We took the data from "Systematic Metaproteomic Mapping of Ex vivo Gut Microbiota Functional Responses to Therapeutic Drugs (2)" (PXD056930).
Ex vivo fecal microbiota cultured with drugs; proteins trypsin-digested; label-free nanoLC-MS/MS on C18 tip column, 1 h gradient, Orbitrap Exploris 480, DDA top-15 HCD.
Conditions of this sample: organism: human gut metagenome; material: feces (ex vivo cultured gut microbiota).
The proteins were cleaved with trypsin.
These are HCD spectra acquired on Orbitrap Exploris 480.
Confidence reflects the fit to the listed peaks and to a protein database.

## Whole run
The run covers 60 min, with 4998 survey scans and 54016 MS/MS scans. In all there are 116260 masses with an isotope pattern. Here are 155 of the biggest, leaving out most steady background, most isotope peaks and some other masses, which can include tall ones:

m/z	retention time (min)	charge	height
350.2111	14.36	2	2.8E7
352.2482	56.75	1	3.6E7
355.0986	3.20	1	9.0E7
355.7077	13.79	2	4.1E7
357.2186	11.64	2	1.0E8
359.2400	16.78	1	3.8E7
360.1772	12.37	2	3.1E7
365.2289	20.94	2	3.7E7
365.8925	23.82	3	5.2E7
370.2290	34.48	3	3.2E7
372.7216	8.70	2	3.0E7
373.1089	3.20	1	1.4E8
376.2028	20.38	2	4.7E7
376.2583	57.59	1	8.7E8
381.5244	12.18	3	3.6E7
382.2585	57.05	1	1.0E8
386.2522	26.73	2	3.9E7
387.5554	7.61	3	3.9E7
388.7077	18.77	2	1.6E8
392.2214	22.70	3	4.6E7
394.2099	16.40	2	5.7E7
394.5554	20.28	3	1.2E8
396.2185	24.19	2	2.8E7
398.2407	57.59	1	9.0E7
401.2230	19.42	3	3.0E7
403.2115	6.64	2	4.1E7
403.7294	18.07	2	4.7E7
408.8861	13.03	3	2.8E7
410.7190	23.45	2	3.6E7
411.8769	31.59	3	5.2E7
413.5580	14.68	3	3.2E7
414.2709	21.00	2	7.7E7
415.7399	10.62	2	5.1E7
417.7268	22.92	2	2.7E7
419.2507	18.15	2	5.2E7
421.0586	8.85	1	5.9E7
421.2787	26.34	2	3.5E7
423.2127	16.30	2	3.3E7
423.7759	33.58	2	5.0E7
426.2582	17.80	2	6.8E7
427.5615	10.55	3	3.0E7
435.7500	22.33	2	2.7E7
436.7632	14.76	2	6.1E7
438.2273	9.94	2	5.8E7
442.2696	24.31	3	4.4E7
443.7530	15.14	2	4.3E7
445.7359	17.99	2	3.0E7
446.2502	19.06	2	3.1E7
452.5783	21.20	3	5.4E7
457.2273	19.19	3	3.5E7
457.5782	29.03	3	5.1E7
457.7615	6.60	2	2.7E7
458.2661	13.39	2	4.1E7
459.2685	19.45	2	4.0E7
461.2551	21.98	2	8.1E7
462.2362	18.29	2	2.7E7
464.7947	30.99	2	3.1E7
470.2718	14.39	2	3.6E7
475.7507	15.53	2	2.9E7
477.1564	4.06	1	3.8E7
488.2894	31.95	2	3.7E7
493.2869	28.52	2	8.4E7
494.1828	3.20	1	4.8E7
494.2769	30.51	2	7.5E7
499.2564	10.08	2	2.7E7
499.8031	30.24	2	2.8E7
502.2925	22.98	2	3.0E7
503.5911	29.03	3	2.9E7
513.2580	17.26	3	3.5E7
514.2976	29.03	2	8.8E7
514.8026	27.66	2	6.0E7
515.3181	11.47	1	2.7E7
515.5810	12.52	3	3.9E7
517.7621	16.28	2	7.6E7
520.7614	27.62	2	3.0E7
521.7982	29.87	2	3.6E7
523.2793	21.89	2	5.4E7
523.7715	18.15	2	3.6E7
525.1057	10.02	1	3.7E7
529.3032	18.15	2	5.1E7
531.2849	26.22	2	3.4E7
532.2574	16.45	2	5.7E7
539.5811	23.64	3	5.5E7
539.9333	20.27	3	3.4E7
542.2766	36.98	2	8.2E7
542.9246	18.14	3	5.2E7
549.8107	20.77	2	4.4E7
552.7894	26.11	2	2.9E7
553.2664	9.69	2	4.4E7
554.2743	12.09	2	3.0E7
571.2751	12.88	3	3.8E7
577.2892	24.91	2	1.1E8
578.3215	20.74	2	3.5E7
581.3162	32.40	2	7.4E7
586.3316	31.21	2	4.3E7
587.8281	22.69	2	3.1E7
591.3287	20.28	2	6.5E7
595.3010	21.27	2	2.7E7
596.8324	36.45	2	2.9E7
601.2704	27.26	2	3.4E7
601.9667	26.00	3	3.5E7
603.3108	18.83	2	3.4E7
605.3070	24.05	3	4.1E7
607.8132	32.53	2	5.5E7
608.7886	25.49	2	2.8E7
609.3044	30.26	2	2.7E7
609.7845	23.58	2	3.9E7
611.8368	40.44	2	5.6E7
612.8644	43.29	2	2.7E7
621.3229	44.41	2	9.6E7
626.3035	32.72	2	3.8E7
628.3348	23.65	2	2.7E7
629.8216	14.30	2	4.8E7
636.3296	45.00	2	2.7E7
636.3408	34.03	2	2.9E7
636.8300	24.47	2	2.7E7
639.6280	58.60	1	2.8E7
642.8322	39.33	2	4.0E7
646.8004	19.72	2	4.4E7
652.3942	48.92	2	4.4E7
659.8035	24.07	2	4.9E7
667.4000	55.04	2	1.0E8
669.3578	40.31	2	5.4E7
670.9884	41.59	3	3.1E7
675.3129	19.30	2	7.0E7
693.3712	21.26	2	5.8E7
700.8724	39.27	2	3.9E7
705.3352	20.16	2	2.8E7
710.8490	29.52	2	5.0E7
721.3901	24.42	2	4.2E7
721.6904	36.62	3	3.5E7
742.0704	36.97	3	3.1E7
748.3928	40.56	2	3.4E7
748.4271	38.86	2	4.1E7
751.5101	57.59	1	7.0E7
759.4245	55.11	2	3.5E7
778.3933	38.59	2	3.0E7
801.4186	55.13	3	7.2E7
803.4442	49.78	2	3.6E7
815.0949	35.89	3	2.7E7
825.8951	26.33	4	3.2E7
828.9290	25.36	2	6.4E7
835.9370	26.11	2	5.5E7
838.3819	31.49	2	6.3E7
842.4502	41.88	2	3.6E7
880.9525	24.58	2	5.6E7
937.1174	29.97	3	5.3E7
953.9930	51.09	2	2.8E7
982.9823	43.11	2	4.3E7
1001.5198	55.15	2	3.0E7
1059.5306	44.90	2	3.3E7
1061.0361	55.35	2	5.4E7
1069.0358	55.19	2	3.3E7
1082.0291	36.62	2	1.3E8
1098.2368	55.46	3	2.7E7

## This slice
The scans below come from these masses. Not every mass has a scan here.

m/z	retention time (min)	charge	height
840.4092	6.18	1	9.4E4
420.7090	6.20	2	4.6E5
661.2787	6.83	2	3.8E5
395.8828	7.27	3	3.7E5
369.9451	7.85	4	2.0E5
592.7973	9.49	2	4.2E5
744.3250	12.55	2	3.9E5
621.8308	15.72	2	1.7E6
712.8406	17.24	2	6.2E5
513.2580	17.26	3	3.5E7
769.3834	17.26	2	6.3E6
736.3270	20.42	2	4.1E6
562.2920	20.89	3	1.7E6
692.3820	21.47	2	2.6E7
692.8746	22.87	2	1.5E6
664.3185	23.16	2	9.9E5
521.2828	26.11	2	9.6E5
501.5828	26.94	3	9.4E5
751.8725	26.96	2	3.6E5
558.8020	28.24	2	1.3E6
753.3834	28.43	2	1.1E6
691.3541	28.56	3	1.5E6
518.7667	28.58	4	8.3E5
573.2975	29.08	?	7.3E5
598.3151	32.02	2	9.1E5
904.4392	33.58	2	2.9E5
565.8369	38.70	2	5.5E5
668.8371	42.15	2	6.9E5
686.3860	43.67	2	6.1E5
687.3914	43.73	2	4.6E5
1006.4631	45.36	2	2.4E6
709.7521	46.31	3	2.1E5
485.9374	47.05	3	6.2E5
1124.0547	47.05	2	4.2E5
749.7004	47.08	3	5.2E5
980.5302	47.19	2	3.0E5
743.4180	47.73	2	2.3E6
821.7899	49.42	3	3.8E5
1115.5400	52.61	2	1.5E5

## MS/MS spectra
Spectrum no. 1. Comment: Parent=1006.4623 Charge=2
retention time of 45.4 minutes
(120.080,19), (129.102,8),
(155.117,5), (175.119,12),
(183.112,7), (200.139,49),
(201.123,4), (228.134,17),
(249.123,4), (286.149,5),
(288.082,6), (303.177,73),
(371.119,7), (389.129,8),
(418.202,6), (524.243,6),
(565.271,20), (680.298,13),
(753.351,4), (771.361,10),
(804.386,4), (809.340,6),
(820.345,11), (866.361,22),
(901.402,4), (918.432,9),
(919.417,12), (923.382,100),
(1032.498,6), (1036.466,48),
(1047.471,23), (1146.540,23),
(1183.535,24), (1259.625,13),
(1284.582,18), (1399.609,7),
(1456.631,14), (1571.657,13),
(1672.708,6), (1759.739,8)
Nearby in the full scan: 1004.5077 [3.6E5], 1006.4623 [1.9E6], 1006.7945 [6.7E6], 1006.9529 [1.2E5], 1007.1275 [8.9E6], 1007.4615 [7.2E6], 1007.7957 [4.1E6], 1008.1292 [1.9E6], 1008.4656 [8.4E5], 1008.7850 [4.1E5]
Ions assigned: no assignments
Plausible peptides: no confident match

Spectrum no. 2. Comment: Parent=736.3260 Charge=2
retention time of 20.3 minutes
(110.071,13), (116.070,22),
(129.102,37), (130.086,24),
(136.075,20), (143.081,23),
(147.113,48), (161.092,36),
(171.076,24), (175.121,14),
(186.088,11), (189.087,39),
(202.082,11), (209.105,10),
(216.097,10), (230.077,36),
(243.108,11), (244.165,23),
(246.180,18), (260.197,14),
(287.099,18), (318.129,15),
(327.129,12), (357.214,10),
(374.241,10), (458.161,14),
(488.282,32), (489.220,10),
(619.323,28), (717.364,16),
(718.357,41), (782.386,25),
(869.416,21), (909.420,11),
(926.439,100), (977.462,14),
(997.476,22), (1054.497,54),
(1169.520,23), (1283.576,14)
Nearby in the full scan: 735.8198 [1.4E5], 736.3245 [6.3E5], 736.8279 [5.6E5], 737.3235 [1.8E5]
Ions assigned: 129.102 is y1-H2O; 130.086 is y1-NH3; 136.075 is imm Y; 147.113 is y1; 161.092 is a2; 171.076 is b2-H2O; 186.088 is internal GAG; 189.087 is b2; 202.082 is internal ND-CO; 216.097 is internal TN; 230.077 is internal ND; 243.108 is internal NQ; 246.180 is y2; 287.099 is internal NDG; 357.214 is y3-NH3; 374.241 is y3; 488.282 is y4; 619.323 is y5; 782.386 is y6; 869.416 is y7; 909.420 is y8-NH3; 926.439 is y8; 997.476 is y9; 1054.497 is y10; 1169.520 is y11; 1283.576 is y12
Plausible peptides: {"STNDGAGSYMNQVK": "99%"}

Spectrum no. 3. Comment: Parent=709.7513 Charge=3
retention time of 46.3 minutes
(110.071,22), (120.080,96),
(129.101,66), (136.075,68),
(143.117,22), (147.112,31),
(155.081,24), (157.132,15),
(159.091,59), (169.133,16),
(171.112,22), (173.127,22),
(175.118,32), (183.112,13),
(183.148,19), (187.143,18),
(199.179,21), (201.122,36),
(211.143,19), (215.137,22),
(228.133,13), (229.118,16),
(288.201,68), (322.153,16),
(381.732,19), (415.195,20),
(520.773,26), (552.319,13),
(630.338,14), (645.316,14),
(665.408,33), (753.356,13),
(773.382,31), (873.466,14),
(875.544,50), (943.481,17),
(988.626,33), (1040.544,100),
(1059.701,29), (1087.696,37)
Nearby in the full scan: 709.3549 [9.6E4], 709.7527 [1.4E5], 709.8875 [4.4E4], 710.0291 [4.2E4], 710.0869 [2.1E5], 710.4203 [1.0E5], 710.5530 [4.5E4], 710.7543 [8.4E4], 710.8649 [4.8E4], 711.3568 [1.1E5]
Ions assigned: 175.118 is y1; 228.133 is internal GIG; 288.201 is y2; 381.732 is b7++; 520.773 is y11++; 552.319 is b5; 665.408 is b6; 773.382 is y8; 875.544 is b8; 943.481 is y10; 988.626 is b9; 1040.544 is y11; 1059.701 is a10; 1087.696 is b10
Plausible peptides: {"RIAPNLPLLVPGIGAQGGDIR": "99%"}

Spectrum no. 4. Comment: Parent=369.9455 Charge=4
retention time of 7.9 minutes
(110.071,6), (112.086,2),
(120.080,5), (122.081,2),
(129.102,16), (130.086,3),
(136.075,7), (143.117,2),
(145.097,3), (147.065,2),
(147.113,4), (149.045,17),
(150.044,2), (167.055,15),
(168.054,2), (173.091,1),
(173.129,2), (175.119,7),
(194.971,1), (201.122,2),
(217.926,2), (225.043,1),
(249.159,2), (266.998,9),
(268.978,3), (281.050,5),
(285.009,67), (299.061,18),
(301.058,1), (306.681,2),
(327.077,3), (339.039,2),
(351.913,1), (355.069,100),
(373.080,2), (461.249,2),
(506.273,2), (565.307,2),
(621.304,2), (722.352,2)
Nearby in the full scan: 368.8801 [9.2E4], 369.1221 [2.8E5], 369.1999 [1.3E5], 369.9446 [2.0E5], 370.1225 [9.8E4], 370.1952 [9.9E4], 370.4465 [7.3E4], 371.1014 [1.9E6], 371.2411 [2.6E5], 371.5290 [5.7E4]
Ions assigned: 112.086 is imm R-NH3; 129.102 is y1-H2O; 130.086 is y1-NH3; 147.113 is y1; 506.273 is y4; 621.304 is y5; 722.352 is y6
Plausible peptides: {"GNRTQVVTDAC(+57.02)KK": "90%"}

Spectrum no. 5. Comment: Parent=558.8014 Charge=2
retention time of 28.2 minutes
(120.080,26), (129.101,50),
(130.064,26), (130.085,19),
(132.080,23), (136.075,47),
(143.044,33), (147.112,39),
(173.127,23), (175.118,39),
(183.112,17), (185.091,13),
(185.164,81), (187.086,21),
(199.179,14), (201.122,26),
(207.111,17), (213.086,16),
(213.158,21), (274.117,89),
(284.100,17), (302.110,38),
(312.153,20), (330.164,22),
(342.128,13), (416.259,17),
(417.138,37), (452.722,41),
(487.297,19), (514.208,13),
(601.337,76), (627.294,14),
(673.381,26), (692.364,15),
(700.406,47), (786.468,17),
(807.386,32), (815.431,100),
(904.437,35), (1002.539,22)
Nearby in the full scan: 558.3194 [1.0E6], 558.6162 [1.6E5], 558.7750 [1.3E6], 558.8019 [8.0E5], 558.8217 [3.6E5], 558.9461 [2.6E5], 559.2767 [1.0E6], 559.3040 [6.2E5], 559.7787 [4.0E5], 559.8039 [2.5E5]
Ions assigned: 129.101 is y1-H2O; 130.085 is y1-NH3; 147.112 is y1; 185.164 is a2; 213.158 is b2; 312.153 is internal VPD; 342.128 is internal PDE; 452.722 is y8++; 514.208 is internal PDETA; 627.294 is internal PDETAL; 692.364 is y6; 807.386 is y7; 904.437 is y8
Plausible peptides: {"LVPDETALMK": "90%"}

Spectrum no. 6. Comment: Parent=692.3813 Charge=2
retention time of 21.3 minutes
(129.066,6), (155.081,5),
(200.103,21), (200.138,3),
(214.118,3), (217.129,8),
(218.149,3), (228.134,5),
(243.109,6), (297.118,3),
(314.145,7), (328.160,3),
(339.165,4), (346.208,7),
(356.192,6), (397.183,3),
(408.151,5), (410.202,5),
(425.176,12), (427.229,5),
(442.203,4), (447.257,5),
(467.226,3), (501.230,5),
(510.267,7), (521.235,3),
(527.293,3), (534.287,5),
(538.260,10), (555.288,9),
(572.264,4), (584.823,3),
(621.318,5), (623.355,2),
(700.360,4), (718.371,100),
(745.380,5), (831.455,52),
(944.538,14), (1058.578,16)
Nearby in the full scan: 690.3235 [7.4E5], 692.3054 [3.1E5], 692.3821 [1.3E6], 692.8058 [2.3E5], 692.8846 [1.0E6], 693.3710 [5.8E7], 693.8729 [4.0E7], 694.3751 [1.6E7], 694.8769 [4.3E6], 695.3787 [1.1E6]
Ions assigned: 200.138 is y2-H2O; 214.118 is b3; 218.149 is y2; 346.208 is y4; 410.202 is b5-NH3; 427.229 is b5; 447.257 is y5; 534.287 is y6; 745.380 is y8
Plausible peptides: {"AAAVNIVPNSTGAAK": "90%"}

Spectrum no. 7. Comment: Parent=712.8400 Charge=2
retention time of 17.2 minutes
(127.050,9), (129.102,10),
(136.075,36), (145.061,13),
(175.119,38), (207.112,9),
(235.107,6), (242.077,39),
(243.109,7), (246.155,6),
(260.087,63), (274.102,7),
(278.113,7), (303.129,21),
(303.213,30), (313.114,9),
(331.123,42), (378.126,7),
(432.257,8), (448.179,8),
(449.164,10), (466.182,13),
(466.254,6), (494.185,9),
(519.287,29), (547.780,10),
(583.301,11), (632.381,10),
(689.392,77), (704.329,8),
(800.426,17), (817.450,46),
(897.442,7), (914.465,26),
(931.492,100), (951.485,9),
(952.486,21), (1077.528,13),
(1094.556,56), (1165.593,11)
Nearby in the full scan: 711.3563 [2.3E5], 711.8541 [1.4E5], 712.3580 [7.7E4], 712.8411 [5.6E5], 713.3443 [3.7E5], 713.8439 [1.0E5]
Ions assigned: 127.050 is b2-H2O; 136.075 is imm Y; 145.061 is b2; 175.119 is y1; 207.112 is internal AY-CO; 235.107 is internal AY; 242.077 is b3-H2O; 243.109 is internal NQ; 260.087 is b3; 274.102 is internal SDA; 278.113 is internal YN; 303.129 is a4; 303.213 is y2; 313.114 is b4-H2O; 331.123 is b4; 432.257 is y3; 466.254 is y8++; 494.185 is b5; 519.287 is y4; 547.780 is y9++; 583.301 is y10++; 689.392 is y6; 704.329 is parent-NH3++; 800.426 is y7-NH3; 817.450 is y7; 914.465 is y8-NH3; 931.492 is y8; 1077.528 is y9-NH3; 1094.556 is y9; 1165.593 is y10
Plausible peptides: {"GSDAYNQGLSEKR": "99%"}

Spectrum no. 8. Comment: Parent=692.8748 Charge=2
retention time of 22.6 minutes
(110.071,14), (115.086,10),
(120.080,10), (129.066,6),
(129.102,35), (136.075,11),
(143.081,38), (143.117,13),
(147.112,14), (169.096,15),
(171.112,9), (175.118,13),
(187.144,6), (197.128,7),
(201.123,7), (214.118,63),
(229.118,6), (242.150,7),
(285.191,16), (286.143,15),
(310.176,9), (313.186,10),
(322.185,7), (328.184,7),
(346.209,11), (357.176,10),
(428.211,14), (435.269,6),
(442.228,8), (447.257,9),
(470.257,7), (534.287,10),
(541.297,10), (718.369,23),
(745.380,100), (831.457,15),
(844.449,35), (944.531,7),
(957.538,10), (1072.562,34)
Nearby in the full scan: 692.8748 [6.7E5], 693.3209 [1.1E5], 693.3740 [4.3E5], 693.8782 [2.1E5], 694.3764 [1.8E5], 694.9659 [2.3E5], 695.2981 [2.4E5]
Against scan 6, the neutral mass is about 0.99 Da heavier. Recurring here: that scan's b3, y4, y5, y6 and y8. Shifted by that mass: that scan's b5 to 428.211.
Ions assigned: 115.086 is a2; 129.066 is internal GA; 129.102 is y1-H2O; 143.081 is b2; 143.117 is internal AV-CO; 147.112 is y1; 171.112 is internal AV; 197.128 is internal VP; 201.123 is y2-NH3; 214.118 is b3; 229.118 is internal N(+0.98)I; 242.150 is internal AAV; 285.191 is a4; 313.186 is b4; 328.184 is internal VN(+0.98)I; 346.209 is y4; 357.176 is internal AAVN(+0.98); 428.211 is b5; 447.257 is y5; 534.287 is y6; 541.297 is b6; 745.380 is y8; 844.449 is y9; 957.538 is y10; 1072.562 is y11
Plausible peptides: {"AAAVN(+0.98)IVPNSTGAAK": "99%"}

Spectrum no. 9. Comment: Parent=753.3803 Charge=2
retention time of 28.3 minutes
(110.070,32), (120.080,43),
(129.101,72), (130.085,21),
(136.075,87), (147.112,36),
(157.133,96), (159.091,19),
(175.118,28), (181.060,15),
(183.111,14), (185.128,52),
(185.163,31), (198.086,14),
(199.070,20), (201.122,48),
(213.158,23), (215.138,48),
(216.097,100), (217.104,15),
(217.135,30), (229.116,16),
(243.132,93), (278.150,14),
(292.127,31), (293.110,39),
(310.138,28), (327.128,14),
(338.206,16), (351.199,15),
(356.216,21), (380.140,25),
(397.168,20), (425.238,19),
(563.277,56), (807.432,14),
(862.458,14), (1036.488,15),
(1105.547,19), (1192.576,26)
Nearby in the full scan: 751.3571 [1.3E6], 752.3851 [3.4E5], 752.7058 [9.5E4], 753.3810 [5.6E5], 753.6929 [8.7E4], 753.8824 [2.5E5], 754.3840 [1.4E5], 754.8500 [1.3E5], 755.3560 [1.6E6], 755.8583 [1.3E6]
Ions assigned: 129.101 is y1-H2O; 130.085 is y1-NH3; 147.112 is y1; 157.133 is a2; 185.128 is b2; 278.150 is y2; 862.458 is y8; 1105.547 is y11; 1192.576 is y12
Plausible peptides: {"AIESGDAESGVVLMK": "90%"}

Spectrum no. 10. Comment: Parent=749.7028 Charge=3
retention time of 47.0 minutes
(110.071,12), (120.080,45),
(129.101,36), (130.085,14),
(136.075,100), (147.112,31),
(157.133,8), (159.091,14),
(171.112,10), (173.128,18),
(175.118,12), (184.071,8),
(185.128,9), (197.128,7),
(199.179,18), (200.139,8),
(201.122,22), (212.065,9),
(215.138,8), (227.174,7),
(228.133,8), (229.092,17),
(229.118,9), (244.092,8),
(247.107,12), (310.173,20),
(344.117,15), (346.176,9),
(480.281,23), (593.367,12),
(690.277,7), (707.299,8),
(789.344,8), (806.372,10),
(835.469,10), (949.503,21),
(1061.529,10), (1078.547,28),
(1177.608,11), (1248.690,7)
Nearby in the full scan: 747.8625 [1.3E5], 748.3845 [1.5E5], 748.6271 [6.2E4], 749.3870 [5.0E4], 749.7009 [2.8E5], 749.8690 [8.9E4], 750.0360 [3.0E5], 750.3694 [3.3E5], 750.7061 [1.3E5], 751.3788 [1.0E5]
Ions assigned: 129.101 is y1-H2O; 130.085 is y1-NH3; 136.075 is imm Y; 147.112 is y1; 171.112 is internal LG; 173.128 is internal SL-CO; 201.122 is internal SL; 212.065 is b2-NH3; 229.092 is b2; 229.118 is internal VE; 244.092 is internal EN; 310.173 is y2; 344.117 is b3; 480.281 is y4; 593.367 is y5; 690.277 is b6-NH3; 707.299 is b6; 789.344 is b7-NH3; 806.372 is b7; 835.469 is y7; 949.503 is y8; 1061.529 is y9-NH3; 1078.547 is y9; 1177.608 is y10
Plausible peptides: {"NNDYSLVYTVENNQLGLYK": "99%"}

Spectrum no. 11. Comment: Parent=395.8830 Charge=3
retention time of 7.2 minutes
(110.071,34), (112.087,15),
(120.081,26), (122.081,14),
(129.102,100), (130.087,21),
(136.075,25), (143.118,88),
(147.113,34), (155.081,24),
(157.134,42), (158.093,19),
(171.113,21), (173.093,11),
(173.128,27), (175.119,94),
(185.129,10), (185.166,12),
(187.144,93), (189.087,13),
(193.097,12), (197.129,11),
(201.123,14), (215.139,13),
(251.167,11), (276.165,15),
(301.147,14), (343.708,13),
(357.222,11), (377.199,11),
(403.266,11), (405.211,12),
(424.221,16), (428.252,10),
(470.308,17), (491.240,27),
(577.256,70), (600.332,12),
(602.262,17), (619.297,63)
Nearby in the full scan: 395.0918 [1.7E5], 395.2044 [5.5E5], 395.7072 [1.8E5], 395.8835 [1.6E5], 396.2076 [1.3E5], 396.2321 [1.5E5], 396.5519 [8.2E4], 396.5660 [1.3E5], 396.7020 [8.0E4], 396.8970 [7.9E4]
Ions assigned: no assignments
Plausible peptides: unknown

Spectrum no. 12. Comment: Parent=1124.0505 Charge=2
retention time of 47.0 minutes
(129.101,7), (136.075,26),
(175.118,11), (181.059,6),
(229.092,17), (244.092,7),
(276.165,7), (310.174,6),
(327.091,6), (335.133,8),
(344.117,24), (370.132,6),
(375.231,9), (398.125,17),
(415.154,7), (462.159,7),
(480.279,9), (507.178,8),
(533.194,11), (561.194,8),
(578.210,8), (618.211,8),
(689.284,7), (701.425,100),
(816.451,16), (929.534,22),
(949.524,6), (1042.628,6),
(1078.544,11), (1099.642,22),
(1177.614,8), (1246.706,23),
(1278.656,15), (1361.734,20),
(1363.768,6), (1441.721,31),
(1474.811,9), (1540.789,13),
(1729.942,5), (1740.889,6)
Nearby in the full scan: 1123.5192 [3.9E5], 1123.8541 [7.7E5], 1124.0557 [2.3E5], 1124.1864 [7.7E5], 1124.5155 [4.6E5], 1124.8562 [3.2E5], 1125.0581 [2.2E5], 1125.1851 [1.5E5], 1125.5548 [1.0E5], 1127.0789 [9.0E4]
Same neutral mass as scan 10, in a different charge state and at about the same time. Shared peaks include that scan's b2, b3, y2, y4, y9 and y10.
Ions assigned: 129.101 is y1-H2O; 136.075 is imm Y; 229.092 is b2; 310.174 is y2; 327.091 is b3-NH3; 344.117 is b3; 480.279 is y4; 507.178 is b4; 689.284 is b6-H2O; 1078.544 is y9; 1177.614 is y10; 1278.656 is y11; 1441.721 is y12; 1540.789 is y13; 1740.889 is y15
Plausible peptides: {"NNDYSLVYTVENNQLGLYK": "99%"}
Likely interfering peptide: AGDGNYGYNAATEEYGNM(+15.99)IDFGILDPTKVTR, charge 3, m/z 1123.52; its peaks: 175.118 is y1; 244.092 is b3; 276.165 is y2; 375.231 is y3; 415.154 is b5; 701.425 is y6; 816.451 is y7; 929.534 is y8; 1099.642 is y10; 1246.706 is y11; 1361.734 is y12; 1474.811 is y13

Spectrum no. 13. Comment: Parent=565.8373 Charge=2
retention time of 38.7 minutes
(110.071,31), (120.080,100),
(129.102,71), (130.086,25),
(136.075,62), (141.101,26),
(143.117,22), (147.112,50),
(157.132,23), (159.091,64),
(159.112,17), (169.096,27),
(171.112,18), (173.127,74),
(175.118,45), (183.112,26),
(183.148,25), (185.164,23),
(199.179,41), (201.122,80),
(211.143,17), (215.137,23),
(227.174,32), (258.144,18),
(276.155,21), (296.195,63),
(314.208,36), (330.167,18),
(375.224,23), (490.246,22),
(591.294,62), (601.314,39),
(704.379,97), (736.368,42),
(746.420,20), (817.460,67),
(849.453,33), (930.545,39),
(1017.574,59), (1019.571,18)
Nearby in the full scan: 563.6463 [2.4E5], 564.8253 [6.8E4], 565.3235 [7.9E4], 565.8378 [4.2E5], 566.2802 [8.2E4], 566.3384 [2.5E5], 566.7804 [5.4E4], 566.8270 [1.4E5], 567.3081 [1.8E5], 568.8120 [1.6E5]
Ions assigned: 129.102 is y1-H2O; 130.086 is y1-NH3; 147.112 is y1; 173.127 is a2; 183.112 is b2-H2O; 199.179 is internal LL-CO; 201.122 is b2; 215.137 is internal IT; 227.174 is internal LL; 258.144 is y2-H2O; 276.155 is y2; 296.195 is b3-H2O; 314.208 is b3; 330.167 is internal ITD; 375.224 is y3; 490.246 is y4; 591.294 is y5; 704.379 is y6; 817.460 is y7; 930.545 is y8; 1017.574 is y9
Plausible peptides: {"ISLLITDVEK": "99%"}

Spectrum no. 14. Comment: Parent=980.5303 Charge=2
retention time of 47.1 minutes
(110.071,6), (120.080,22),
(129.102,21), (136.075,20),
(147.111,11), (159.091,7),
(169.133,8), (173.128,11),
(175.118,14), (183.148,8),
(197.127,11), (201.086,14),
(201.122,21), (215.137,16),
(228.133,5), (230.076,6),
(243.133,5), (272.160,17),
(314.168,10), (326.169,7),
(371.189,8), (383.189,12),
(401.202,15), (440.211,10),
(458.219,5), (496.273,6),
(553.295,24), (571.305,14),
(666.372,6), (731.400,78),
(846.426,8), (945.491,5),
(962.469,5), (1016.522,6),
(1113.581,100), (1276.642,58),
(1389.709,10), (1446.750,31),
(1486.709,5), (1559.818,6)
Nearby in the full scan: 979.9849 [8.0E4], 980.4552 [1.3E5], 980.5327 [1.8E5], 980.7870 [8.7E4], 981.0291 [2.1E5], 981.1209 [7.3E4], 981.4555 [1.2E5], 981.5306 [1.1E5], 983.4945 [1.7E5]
Ions assigned: 136.075 is imm Y; 173.128 is a2; 175.118 is y1; 201.086 is internal AE; 201.122 is b2; 215.137 is internal EL-CO; 243.133 is internal EL; 272.160 is b3; 314.168 is internal IAE; 326.169 is internal DPL; 371.189 is internal AELG; 383.189 is b4-H2O; 401.202 is b4; 496.273 is b5-H2O; 553.295 is b6-H2O; 571.305 is b6; 666.372 is b7-H2O; 731.400 is y7; 846.426 is y8; 945.491 is y9; 1016.522 is y10; 1113.581 is y11; 1276.642 is y12; 1446.750 is y14; 1559.818 is y15
Plausible peptides: {"SIAELGIYPAVDPLASTSR": "90%"}

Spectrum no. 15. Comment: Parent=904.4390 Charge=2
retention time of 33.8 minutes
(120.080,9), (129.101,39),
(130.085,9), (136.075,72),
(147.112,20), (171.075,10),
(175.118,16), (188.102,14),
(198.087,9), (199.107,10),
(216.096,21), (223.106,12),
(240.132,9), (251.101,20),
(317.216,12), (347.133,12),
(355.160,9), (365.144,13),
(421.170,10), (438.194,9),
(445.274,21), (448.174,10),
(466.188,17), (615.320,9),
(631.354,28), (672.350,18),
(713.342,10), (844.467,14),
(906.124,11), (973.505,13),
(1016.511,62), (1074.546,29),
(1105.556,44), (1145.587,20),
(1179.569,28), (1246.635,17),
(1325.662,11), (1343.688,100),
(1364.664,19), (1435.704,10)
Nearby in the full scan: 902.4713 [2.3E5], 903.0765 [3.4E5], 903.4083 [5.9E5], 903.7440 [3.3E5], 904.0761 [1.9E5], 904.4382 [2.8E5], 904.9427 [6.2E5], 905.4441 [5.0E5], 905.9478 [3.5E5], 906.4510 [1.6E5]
Ions assigned: 136.075 is imm Y; 175.118 is y1; 355.160 is b4-H2O; 1016.511 is y10; 1179.569 is y11; 1364.664 is y13; 1435.704 is y14
Plausible peptides: {"AETAAGQYPAETVAAMAR": "80%"}

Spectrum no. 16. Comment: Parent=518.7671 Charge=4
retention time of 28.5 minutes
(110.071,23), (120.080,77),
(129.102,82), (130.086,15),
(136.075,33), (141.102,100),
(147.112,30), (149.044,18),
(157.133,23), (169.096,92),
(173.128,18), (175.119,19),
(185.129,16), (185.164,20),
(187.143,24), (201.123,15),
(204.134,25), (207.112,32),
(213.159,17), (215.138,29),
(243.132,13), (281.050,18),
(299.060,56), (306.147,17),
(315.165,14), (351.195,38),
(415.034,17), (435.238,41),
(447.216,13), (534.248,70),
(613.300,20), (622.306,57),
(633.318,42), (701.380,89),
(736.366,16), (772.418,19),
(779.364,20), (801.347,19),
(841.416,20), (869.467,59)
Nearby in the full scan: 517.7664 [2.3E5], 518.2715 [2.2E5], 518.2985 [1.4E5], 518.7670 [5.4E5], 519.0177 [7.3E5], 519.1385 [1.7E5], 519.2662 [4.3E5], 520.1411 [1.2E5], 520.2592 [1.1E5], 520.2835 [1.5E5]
Ions assigned: 110.071 is imm H; 120.080 is imm F; 129.102 is y1-H2O; 130.086 is y1-NH3; 147.112 is y1; 204.134 is y2; 215.138 is a2; 243.132 is b2; 315.165 is y3-H2O; 447.216 is y4; 534.248 is y5; 613.300 is b11-H2O++; 622.306 is b11++; 633.318 is y6; 841.416 is b7
Plausible peptides: {"LEKGEFHPFTGPVVSNEGK": "90%"}

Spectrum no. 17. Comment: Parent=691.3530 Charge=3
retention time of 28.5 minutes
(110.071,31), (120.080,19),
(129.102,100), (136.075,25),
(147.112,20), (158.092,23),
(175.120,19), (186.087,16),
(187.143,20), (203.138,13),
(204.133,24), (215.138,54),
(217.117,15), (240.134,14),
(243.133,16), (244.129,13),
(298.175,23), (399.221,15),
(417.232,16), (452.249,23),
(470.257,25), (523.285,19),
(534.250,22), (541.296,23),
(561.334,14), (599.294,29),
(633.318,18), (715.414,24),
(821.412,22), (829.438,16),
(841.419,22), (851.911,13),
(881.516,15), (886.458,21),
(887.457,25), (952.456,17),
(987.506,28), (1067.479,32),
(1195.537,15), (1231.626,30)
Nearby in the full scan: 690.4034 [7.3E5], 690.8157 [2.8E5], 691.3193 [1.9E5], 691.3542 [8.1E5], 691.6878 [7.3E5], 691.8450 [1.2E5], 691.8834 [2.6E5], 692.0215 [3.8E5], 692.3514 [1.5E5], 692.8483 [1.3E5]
The same neutral mass as scan 16, in a different charge state and at about the same time. The peaks in common include that scan's b2, b7, y1, y2, y5 and y6.
Ions assigned: 110.071 is imm H; 120.080 is imm F; 129.102 is y1-H2O; 147.112 is y1; 204.133 is y2; 215.138 is a2; 243.133 is b2; 534.250 is y5; 633.318 is y6; 829.438 is y8; 841.419 is b7; 886.458 is y9; 987.506 is y10; 1231.626 is y12
Plausible peptides: {"LEKGEFHPFTGPVVSNEGK": "99%"}

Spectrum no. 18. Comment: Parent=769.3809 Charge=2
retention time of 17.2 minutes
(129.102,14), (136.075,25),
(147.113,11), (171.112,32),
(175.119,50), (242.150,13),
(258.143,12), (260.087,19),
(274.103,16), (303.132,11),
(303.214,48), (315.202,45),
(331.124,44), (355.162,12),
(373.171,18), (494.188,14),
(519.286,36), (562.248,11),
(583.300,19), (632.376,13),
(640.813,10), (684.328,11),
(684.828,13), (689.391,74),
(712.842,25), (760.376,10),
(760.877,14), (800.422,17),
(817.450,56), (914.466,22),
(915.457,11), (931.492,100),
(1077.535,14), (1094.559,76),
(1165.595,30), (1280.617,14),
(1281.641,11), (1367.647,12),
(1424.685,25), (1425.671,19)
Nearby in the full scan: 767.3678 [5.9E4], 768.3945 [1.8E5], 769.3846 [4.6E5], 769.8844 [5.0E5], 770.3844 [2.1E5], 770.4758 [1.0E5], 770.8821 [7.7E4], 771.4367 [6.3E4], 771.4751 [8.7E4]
Compared with scan 7, the neutral mass is about 113.08 Da heavier. The two peak together, so the shorter may have broken off the longer in the ion source. Recurring here: scan 7's y2, y4, y6, y7, y8, y9, y10 and y10++. Shifted by that mass: that scan's b2 to 258.143 (b3 here), b3 to 373.171 (b4 here).
Ions assigned: 136.075 is imm Y; 171.112 is b2; 175.119 is y1; 258.143 is b3; 260.087 is internal GSD; 274.103 is internal SDA; 303.214 is y2; 331.124 is internal GSDA; 355.162 is b4-H2O; 373.171 is b4; 519.286 is y4; 583.300 is y10++; 632.376 is y5; 640.813 is y11++; 684.328 is y12++; 684.828 is y12++ iso1; 689.391 is y6; 712.842 is y13++; 760.376 is parent-H2O++; 760.877 is parent-H2O++ iso1; 800.422 is y7-NH3; 817.450 is y7; 914.466 is y8-NH3; 931.492 is y8; 1077.535 is y9-NH3; 1094.559 is y9; 1165.595 is y10; 1280.617 is y11; 1367.647 is y12; 1424.685 is y13
Plausible peptides: {"IGSDAYNQGLSEKR": "99%"}

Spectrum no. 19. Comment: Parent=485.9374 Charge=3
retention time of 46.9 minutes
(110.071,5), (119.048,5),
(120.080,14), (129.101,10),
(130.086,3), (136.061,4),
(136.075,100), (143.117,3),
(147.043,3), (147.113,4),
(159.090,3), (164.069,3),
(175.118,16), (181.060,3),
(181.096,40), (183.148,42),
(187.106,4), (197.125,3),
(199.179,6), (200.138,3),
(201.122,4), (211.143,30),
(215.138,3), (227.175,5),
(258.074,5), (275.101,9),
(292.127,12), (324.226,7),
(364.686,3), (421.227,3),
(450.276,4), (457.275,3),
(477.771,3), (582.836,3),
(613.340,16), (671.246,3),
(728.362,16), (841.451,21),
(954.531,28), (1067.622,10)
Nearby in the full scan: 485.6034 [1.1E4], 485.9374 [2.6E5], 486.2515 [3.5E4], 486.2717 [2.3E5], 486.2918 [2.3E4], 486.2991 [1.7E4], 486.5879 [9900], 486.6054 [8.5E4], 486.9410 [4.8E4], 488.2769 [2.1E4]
Ions assigned: 120.080 is imm F; 136.075 is imm Y; 175.118 is y1; 183.148 is internal PL-CO; 199.179 is internal LL-CO; 211.143 is internal PL; 227.175 is internal LL; 275.101 is b2-NH3; 292.127 is b2; 324.226 is internal PLL; 364.686 is y5++; 421.227 is y6++; 450.276 is y3; 477.771 is y7++; 582.836 is y9++; 613.340 is y4; 728.362 is y5; 841.451 is y6; 954.531 is y7; 1067.622 is y8
Plausible peptides: {"YQPLLLDYFKR": "99%"}

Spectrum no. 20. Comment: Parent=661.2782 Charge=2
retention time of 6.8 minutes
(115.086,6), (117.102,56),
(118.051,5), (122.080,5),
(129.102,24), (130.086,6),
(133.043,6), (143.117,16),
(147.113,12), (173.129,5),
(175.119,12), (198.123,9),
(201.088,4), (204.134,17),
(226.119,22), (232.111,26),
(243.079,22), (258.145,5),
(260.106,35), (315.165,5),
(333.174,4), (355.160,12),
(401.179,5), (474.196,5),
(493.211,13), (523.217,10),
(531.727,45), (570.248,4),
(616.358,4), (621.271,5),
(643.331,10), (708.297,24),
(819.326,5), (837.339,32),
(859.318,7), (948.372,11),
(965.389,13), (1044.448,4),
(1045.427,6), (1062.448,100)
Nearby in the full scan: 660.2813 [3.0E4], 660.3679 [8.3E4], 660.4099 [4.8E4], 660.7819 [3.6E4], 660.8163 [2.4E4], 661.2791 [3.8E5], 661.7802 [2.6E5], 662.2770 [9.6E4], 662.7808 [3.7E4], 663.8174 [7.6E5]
Ions assigned: 129.102 is y1-H2O; 130.086 is y1-NH3; 133.043 is imm C(cam); 147.113 is y1; 198.123 is internal PQ-CO; 204.134 is y2; 226.119 is internal PQ; 232.111 is a2; 260.106 is b2; 315.165 is y3-H2O; 333.174 is y3; 355.160 is internal PQE; 474.196 is y8-H2O++; 493.211 is y4; 523.217 is y9-NH3++; 531.727 is y9++; 570.248 is internal PQESQ; 621.271 is y5; 708.297 is y6; 819.326 is y7-H2O; 837.339 is y7; 948.372 is y8-NH3; 965.389 is y8; 1044.448 is y9-H2O; 1045.427 is y9-NH3; 1062.448 is y9
Plausible peptides: {"VC(+57.02)PQESQC(+57.02)EGK": "99%"}

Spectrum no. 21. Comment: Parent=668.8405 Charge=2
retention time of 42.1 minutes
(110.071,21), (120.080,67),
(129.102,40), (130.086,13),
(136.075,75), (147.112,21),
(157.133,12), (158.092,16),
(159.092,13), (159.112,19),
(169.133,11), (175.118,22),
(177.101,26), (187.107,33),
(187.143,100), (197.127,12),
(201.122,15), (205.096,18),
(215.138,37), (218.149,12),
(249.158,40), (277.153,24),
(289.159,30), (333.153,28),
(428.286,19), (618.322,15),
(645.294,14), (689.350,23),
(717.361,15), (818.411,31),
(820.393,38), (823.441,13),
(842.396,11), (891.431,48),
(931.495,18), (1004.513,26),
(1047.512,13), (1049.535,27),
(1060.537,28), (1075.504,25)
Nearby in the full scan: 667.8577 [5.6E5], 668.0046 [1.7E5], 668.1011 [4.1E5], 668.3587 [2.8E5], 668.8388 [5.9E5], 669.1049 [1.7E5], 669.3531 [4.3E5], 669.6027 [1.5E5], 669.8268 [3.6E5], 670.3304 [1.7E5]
Ions assigned: 120.080 is imm F; 158.092 is y1-NH3; 175.118 is y1; 177.101 is a2; 205.096 is b2; 289.159 is y3; 333.153 is b3; 618.322 is y6; 689.350 is y7; 820.393 is b8; 891.431 is y9; 1004.513 is y10
Plausible peptides: {"GFQLAMATLDGGR": "99%"}

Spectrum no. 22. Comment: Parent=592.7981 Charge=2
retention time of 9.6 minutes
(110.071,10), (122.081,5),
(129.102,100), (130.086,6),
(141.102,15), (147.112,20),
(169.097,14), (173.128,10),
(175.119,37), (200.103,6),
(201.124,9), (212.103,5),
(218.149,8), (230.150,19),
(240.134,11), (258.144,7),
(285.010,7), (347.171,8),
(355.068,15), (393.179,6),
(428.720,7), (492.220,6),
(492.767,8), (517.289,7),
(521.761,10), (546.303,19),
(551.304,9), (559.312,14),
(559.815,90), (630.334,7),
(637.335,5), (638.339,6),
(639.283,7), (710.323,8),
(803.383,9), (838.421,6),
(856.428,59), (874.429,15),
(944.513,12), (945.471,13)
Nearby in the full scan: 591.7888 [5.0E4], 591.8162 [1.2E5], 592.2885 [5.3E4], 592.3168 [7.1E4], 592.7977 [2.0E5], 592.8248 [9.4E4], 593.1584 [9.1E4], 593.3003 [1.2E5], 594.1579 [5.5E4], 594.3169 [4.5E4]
Ions assigned: 129.102 is y1-H2O; 130.086 is y1-NH3; 147.112 is y1; 200.103 is internal AAG; 240.134 is b3; 258.144 is y2-H2O; 521.761 is y12++; 803.383 is y9; 856.428 is y10-H2O; 874.429 is y10; 945.471 is y11
Plausible peptides: {"AAPAAGGAAAAEEK": "90%"}

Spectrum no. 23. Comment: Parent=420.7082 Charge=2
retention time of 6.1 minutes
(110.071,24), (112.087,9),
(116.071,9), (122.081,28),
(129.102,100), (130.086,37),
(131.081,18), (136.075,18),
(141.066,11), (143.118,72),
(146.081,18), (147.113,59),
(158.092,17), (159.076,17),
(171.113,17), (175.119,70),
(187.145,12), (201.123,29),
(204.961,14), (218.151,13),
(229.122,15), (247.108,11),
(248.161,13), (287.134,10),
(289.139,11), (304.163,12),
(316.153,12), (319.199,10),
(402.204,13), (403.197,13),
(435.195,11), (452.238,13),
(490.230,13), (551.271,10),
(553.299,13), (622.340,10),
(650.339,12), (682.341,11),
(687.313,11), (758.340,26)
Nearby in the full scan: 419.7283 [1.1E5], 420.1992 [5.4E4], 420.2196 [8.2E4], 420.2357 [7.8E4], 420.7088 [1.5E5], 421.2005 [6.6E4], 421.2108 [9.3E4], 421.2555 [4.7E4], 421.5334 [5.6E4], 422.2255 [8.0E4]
Ions assigned: 129.102 is y1-H2O; 130.086 is y1-NH3; 131.081 is a2; 136.075 is imm Y; 141.066 is b2-H2O; 147.113 is y1; 159.076 is b2; 248.161 is y2; 319.199 is y3; 553.299 is y5; 682.341 is y6
Plausible peptides: {"ASEYAATK": "85%"}

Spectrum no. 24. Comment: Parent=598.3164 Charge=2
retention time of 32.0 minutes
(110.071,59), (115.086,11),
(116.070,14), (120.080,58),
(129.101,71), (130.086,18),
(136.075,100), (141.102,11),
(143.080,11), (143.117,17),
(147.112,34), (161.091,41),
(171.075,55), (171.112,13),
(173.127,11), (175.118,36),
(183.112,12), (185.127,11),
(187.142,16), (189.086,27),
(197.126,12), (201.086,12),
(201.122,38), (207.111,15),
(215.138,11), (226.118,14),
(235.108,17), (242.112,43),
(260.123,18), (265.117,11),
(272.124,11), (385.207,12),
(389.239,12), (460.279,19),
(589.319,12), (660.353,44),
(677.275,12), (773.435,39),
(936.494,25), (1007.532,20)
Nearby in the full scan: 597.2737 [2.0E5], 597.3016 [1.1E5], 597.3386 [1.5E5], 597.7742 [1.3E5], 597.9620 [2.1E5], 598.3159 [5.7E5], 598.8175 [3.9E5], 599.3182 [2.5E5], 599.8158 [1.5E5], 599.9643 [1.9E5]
Ions assigned: 129.101 is y1-H2O; 130.086 is y1-NH3; 136.075 is imm Y; 147.112 is y1; 161.091 is a2; 171.075 is b2-H2O; 185.127 is internal LA; 189.086 is b2; 201.086 is internal AE; 207.111 is internal AY-CO; 235.108 is internal AY; 242.112 is b3-H2O; 260.123 is b3; 272.124 is internal AEA; 385.207 is internal LAEA; 389.239 is y3; 460.279 is y4; 589.319 is y5; 660.353 is y6; 773.435 is y7; 936.494 is y8; 1007.532 is y9
Plausible peptides: {"TSAYLAEALEK": "99%"}

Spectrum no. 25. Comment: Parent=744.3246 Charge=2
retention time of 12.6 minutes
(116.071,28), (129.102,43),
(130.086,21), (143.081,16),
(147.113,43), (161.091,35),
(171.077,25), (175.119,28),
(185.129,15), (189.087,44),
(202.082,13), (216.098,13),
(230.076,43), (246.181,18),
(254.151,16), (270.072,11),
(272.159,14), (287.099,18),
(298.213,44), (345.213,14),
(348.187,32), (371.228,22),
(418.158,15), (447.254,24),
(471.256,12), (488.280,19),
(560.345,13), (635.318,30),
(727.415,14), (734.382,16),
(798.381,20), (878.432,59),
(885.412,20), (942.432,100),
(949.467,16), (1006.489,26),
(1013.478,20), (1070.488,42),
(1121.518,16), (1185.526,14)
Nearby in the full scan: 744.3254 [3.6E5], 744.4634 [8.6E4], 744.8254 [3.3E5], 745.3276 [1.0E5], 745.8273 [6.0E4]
Against scan 2, the neutral mass is about 16.00 Da heavier. Recurring here: that scan's b2, y1, y2 and y4. Moved by the same mass: scan 2's y5 to 635.318, y6 to 798.381, y7 to 885.412, y8 to 942.432, y9 to 1013.478.
Ions assigned: 129.102 is y1-H2O; 130.086 is y1-NH3; 147.113 is y1; 161.091 is a2; 171.077 is b2-H2O; 189.087 is b2; 202.082 is internal ND-CO; 216.098 is internal TN; 230.076 is internal ND; 246.181 is y2; 287.099 is internal NDG; 418.158 is b4; 471.256 is y4-NH3; 488.280 is y4; 635.318 is y5; 734.382 is y6-CH4SO; 798.381 is y6; 878.432 is y8-CH4SO; 885.412 is y7; 942.432 is y8; 949.467 is y9-CH4SO; 1006.489 is y10-CH4SO; 1013.478 is y9; 1070.488 is y10; 1121.518 is y11-CH4SO; 1185.526 is y11
Plausible peptides: {"STNDGAGSYM(+15.99)NQVK": "99%"}

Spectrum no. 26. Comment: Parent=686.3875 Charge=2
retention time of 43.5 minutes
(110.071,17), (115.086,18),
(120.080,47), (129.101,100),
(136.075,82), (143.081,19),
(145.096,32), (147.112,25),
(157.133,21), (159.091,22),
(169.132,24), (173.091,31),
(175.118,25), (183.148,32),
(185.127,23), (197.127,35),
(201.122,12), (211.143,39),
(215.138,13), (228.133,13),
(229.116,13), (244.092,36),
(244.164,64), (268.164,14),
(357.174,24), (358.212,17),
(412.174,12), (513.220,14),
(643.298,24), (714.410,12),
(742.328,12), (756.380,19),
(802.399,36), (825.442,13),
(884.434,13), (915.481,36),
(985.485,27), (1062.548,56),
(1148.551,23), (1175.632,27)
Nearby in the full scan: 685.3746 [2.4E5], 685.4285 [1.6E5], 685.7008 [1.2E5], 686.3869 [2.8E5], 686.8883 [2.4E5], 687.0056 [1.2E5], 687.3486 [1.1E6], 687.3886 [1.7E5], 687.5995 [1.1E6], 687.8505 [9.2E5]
Ions assigned: 120.080 is imm F; 169.132 is a2; 175.118 is y1; 197.127 is b2; 357.174 is internal INE; 358.212 is internal PLF; 802.399 is y7; 915.481 is y8; 985.485 is b9; 1062.548 is y9; 1175.632 is y10
Plausible peptides: {"VPLFINEGDVLR": "99%"}

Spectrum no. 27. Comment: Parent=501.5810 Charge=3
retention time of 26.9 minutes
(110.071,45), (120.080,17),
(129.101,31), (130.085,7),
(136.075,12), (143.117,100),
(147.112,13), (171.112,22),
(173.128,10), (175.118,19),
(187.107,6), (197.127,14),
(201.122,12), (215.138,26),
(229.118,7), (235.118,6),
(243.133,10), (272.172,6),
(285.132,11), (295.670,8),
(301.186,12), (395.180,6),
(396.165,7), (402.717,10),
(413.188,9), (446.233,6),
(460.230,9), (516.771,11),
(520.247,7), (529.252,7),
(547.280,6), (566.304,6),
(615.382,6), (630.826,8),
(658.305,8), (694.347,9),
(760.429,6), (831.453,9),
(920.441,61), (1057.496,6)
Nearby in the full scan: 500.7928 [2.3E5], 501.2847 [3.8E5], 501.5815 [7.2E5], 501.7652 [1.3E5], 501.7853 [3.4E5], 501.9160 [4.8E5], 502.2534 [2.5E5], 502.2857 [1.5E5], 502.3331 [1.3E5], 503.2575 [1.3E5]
Ions assigned: 110.071 is imm H; 120.080 is imm F; 143.117 is a2; 171.112 is b2; 175.118 is y1; 235.118 is internal HP; 272.172 is y2; 285.132 is internal FH; 413.188 is internal QFH; 446.233 is b4; 520.247 is b9-H2O++; 529.252 is b9++; 547.280 is y5; 658.305 is y11-NH3++; 694.347 is y6; 920.441 is y8; 1057.496 is b9
Plausible peptides: {"AVQFHPEFTSSPR": "99%"}

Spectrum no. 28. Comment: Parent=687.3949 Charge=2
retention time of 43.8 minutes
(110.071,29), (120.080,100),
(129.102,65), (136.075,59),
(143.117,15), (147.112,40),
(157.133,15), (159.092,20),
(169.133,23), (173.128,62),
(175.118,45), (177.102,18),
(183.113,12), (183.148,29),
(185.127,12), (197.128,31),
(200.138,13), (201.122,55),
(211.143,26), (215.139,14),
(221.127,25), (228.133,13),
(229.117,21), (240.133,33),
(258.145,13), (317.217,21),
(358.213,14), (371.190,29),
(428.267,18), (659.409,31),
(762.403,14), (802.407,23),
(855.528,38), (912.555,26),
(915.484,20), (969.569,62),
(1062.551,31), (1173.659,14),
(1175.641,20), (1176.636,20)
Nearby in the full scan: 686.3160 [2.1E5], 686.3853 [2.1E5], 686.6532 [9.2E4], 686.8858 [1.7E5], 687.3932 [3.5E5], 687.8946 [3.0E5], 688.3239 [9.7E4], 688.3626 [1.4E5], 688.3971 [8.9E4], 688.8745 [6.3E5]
Ions assigned: 120.080 is imm F; 169.133 is a2; 175.118 is y1; 197.128 is b2; 358.213 is internal PLF; 802.407 is y7; 915.484 is y8; 1062.551 is y9; 1175.641 is y10; 1176.636 is y10 iso1
Plausible peptides: {"VPLFINEGDVLR with an M+2 precursor": "70%"}

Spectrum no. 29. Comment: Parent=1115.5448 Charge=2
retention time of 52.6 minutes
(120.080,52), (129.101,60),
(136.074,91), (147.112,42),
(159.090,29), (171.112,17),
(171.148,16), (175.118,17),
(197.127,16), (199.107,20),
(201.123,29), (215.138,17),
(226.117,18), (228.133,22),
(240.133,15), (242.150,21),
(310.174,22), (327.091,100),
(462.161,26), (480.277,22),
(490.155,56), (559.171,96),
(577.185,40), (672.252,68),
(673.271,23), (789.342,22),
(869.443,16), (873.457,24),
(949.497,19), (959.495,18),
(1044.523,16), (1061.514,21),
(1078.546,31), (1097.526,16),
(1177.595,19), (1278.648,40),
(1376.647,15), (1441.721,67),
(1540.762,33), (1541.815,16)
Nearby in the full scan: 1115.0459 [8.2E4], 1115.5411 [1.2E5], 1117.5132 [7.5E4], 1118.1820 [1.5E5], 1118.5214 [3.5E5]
Ions assigned: 129.101 is y1-H2O; 136.074 is imm Y; 147.112 is y1; 171.112 is internal LG; 201.123 is internal SL; 242.150 is internal QL; 310.174 is y2; 327.091 is b3; 462.161 is a4; 480.277 is y4; 490.155 is b4; 559.171 is b5-H2O; 577.185 is b5; 672.252 is b6-H2O; 789.342 is b7; 949.497 is y8; 1061.514 is y9-NH3; 1078.546 is y9; 1177.595 is y10; 1278.648 is y11; 1441.721 is y12; 1540.762 is y13
Plausible peptides: {"N(-17.03)NDYSLVYTVENNQLGLYK": "35%", "NN(-17.03)DYSLVYTVENNQLGLYK": "35%"}
Same sequence; the site is what is uncertain.

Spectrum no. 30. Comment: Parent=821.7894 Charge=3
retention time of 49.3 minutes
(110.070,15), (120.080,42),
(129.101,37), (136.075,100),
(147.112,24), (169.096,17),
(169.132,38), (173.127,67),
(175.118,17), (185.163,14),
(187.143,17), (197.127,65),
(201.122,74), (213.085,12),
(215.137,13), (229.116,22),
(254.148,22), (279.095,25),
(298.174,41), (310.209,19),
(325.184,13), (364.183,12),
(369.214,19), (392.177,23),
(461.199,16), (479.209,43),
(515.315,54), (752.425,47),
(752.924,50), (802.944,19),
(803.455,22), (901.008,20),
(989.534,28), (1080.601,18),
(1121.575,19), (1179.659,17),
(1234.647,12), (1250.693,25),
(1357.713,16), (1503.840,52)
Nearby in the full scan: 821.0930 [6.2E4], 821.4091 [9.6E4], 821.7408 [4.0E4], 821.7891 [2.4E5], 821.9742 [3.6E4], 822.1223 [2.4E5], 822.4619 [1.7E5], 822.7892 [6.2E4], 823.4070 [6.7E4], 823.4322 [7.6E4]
Ions assigned: 110.070 is imm H; 129.101 is y1-H2O; 136.075 is imm Y; 147.112 is y1; 169.096 is internal AP; 169.132 is internal PV-CO; 173.127 is a2; 197.127 is internal PV; 201.122 is b2; 229.116 is internal DI; 254.148 is internal PGV; 279.095 is internal YD; 298.174 is internal PVT; 325.184 is internal PGVA; 364.183 is b3; 392.177 is internal LYD; 461.199 is b4-H2O; 479.209 is b4; 515.315 is y5; 752.425 is y15++; 752.924 is y15++ iso1; 802.944 is y16++; 901.008 is y18++; 1080.601 is y10; 1179.659 is y11; 1250.693 is y12; 1503.840 is y15
Plausible peptides: {"SLYDIAPVTPGVAVDLSHIPTAVK": "90%"}

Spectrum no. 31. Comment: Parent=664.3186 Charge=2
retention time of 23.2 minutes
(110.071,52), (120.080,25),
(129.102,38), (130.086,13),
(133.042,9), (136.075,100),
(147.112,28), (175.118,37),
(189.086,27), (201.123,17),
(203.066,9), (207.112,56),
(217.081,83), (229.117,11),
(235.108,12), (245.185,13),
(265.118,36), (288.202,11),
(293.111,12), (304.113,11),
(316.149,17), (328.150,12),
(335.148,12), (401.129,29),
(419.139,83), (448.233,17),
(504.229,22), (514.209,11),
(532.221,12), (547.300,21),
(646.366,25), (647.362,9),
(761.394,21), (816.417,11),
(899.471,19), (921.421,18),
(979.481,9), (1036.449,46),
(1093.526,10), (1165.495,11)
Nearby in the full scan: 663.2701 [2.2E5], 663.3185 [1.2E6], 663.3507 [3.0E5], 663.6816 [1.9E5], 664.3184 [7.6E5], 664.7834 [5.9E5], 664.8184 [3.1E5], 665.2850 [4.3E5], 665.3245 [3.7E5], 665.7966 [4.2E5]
Ions assigned: 120.080 is imm F; 129.102 is y1-H2O; 130.086 is y1-NH3; 136.075 is imm Y; 147.112 is y1; 207.112 is a2; 235.108 is b2; 816.417 is y7; 979.481 is y8; 1093.526 is y9
Plausible peptides: {"SFNYNENNVVK": "90%"}

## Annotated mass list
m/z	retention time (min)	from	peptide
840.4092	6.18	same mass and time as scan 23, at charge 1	ASEYAATK
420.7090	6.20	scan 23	ASEYAATK
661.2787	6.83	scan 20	VC(+57.02)PQESQC(+57.02)EGK
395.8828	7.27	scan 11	unlabelled
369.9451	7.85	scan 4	GNRTQVVTDAC(+57.02)KK
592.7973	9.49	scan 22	AAPAAGGAAAAEEK
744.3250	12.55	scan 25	STNDGAGSYM(+15.99)NQVK
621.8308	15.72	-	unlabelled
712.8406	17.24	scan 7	GSDAYNQGLSEKR
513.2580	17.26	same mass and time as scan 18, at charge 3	IGSDAYNQGLSEKR
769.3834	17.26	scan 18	IGSDAYNQGLSEKR
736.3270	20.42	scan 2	STNDGAGSYMNQVK
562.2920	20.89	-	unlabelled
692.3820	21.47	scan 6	AAAVNIVPNSTGAAK
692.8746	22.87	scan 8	AAAVN(+0.98)IVPNSTGAAK
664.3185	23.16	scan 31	SFNYNENNVVK
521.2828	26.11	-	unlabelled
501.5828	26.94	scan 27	AVQFHPEFTSSPR
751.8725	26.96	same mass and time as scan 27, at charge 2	AVQFHPEFTSSPR
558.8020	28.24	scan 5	LVPDETALMK
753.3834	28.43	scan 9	AIESGDAESGVVLMK
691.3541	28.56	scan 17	LEKGEFHPFTGPVVSNEGK
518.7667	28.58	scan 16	LEKGEFHPFTGPVVSNEGK
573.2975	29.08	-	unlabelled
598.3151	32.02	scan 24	TSAYLAEALEK
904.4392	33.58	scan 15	AETAAGQYPAETVAAMAR (uncertain)
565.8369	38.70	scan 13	ISLLITDVEK
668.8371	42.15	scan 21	GFQLAMATLDGGR
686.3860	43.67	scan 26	VPLFINEGDVLR
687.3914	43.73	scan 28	VPLFINEGDVLR with an M+2 precursor (uncertain)
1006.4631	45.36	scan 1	unlabelled
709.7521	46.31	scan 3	RIAPNLPLLVPGIGAQGGDIR
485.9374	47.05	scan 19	YQPLLLDYFKR
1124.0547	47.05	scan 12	NNDYSLVYTVENNQLGLYK
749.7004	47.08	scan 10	NNDYSLVYTVENNQLGLYK
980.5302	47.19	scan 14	SIAELGIYPAVDPLASTSR
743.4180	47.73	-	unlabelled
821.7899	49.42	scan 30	SLYDIAPVTPGVAVDLSHIPTAVK
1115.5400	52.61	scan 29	N(-17.03)NDYSLVYTVENNQLGLYK (only a guess)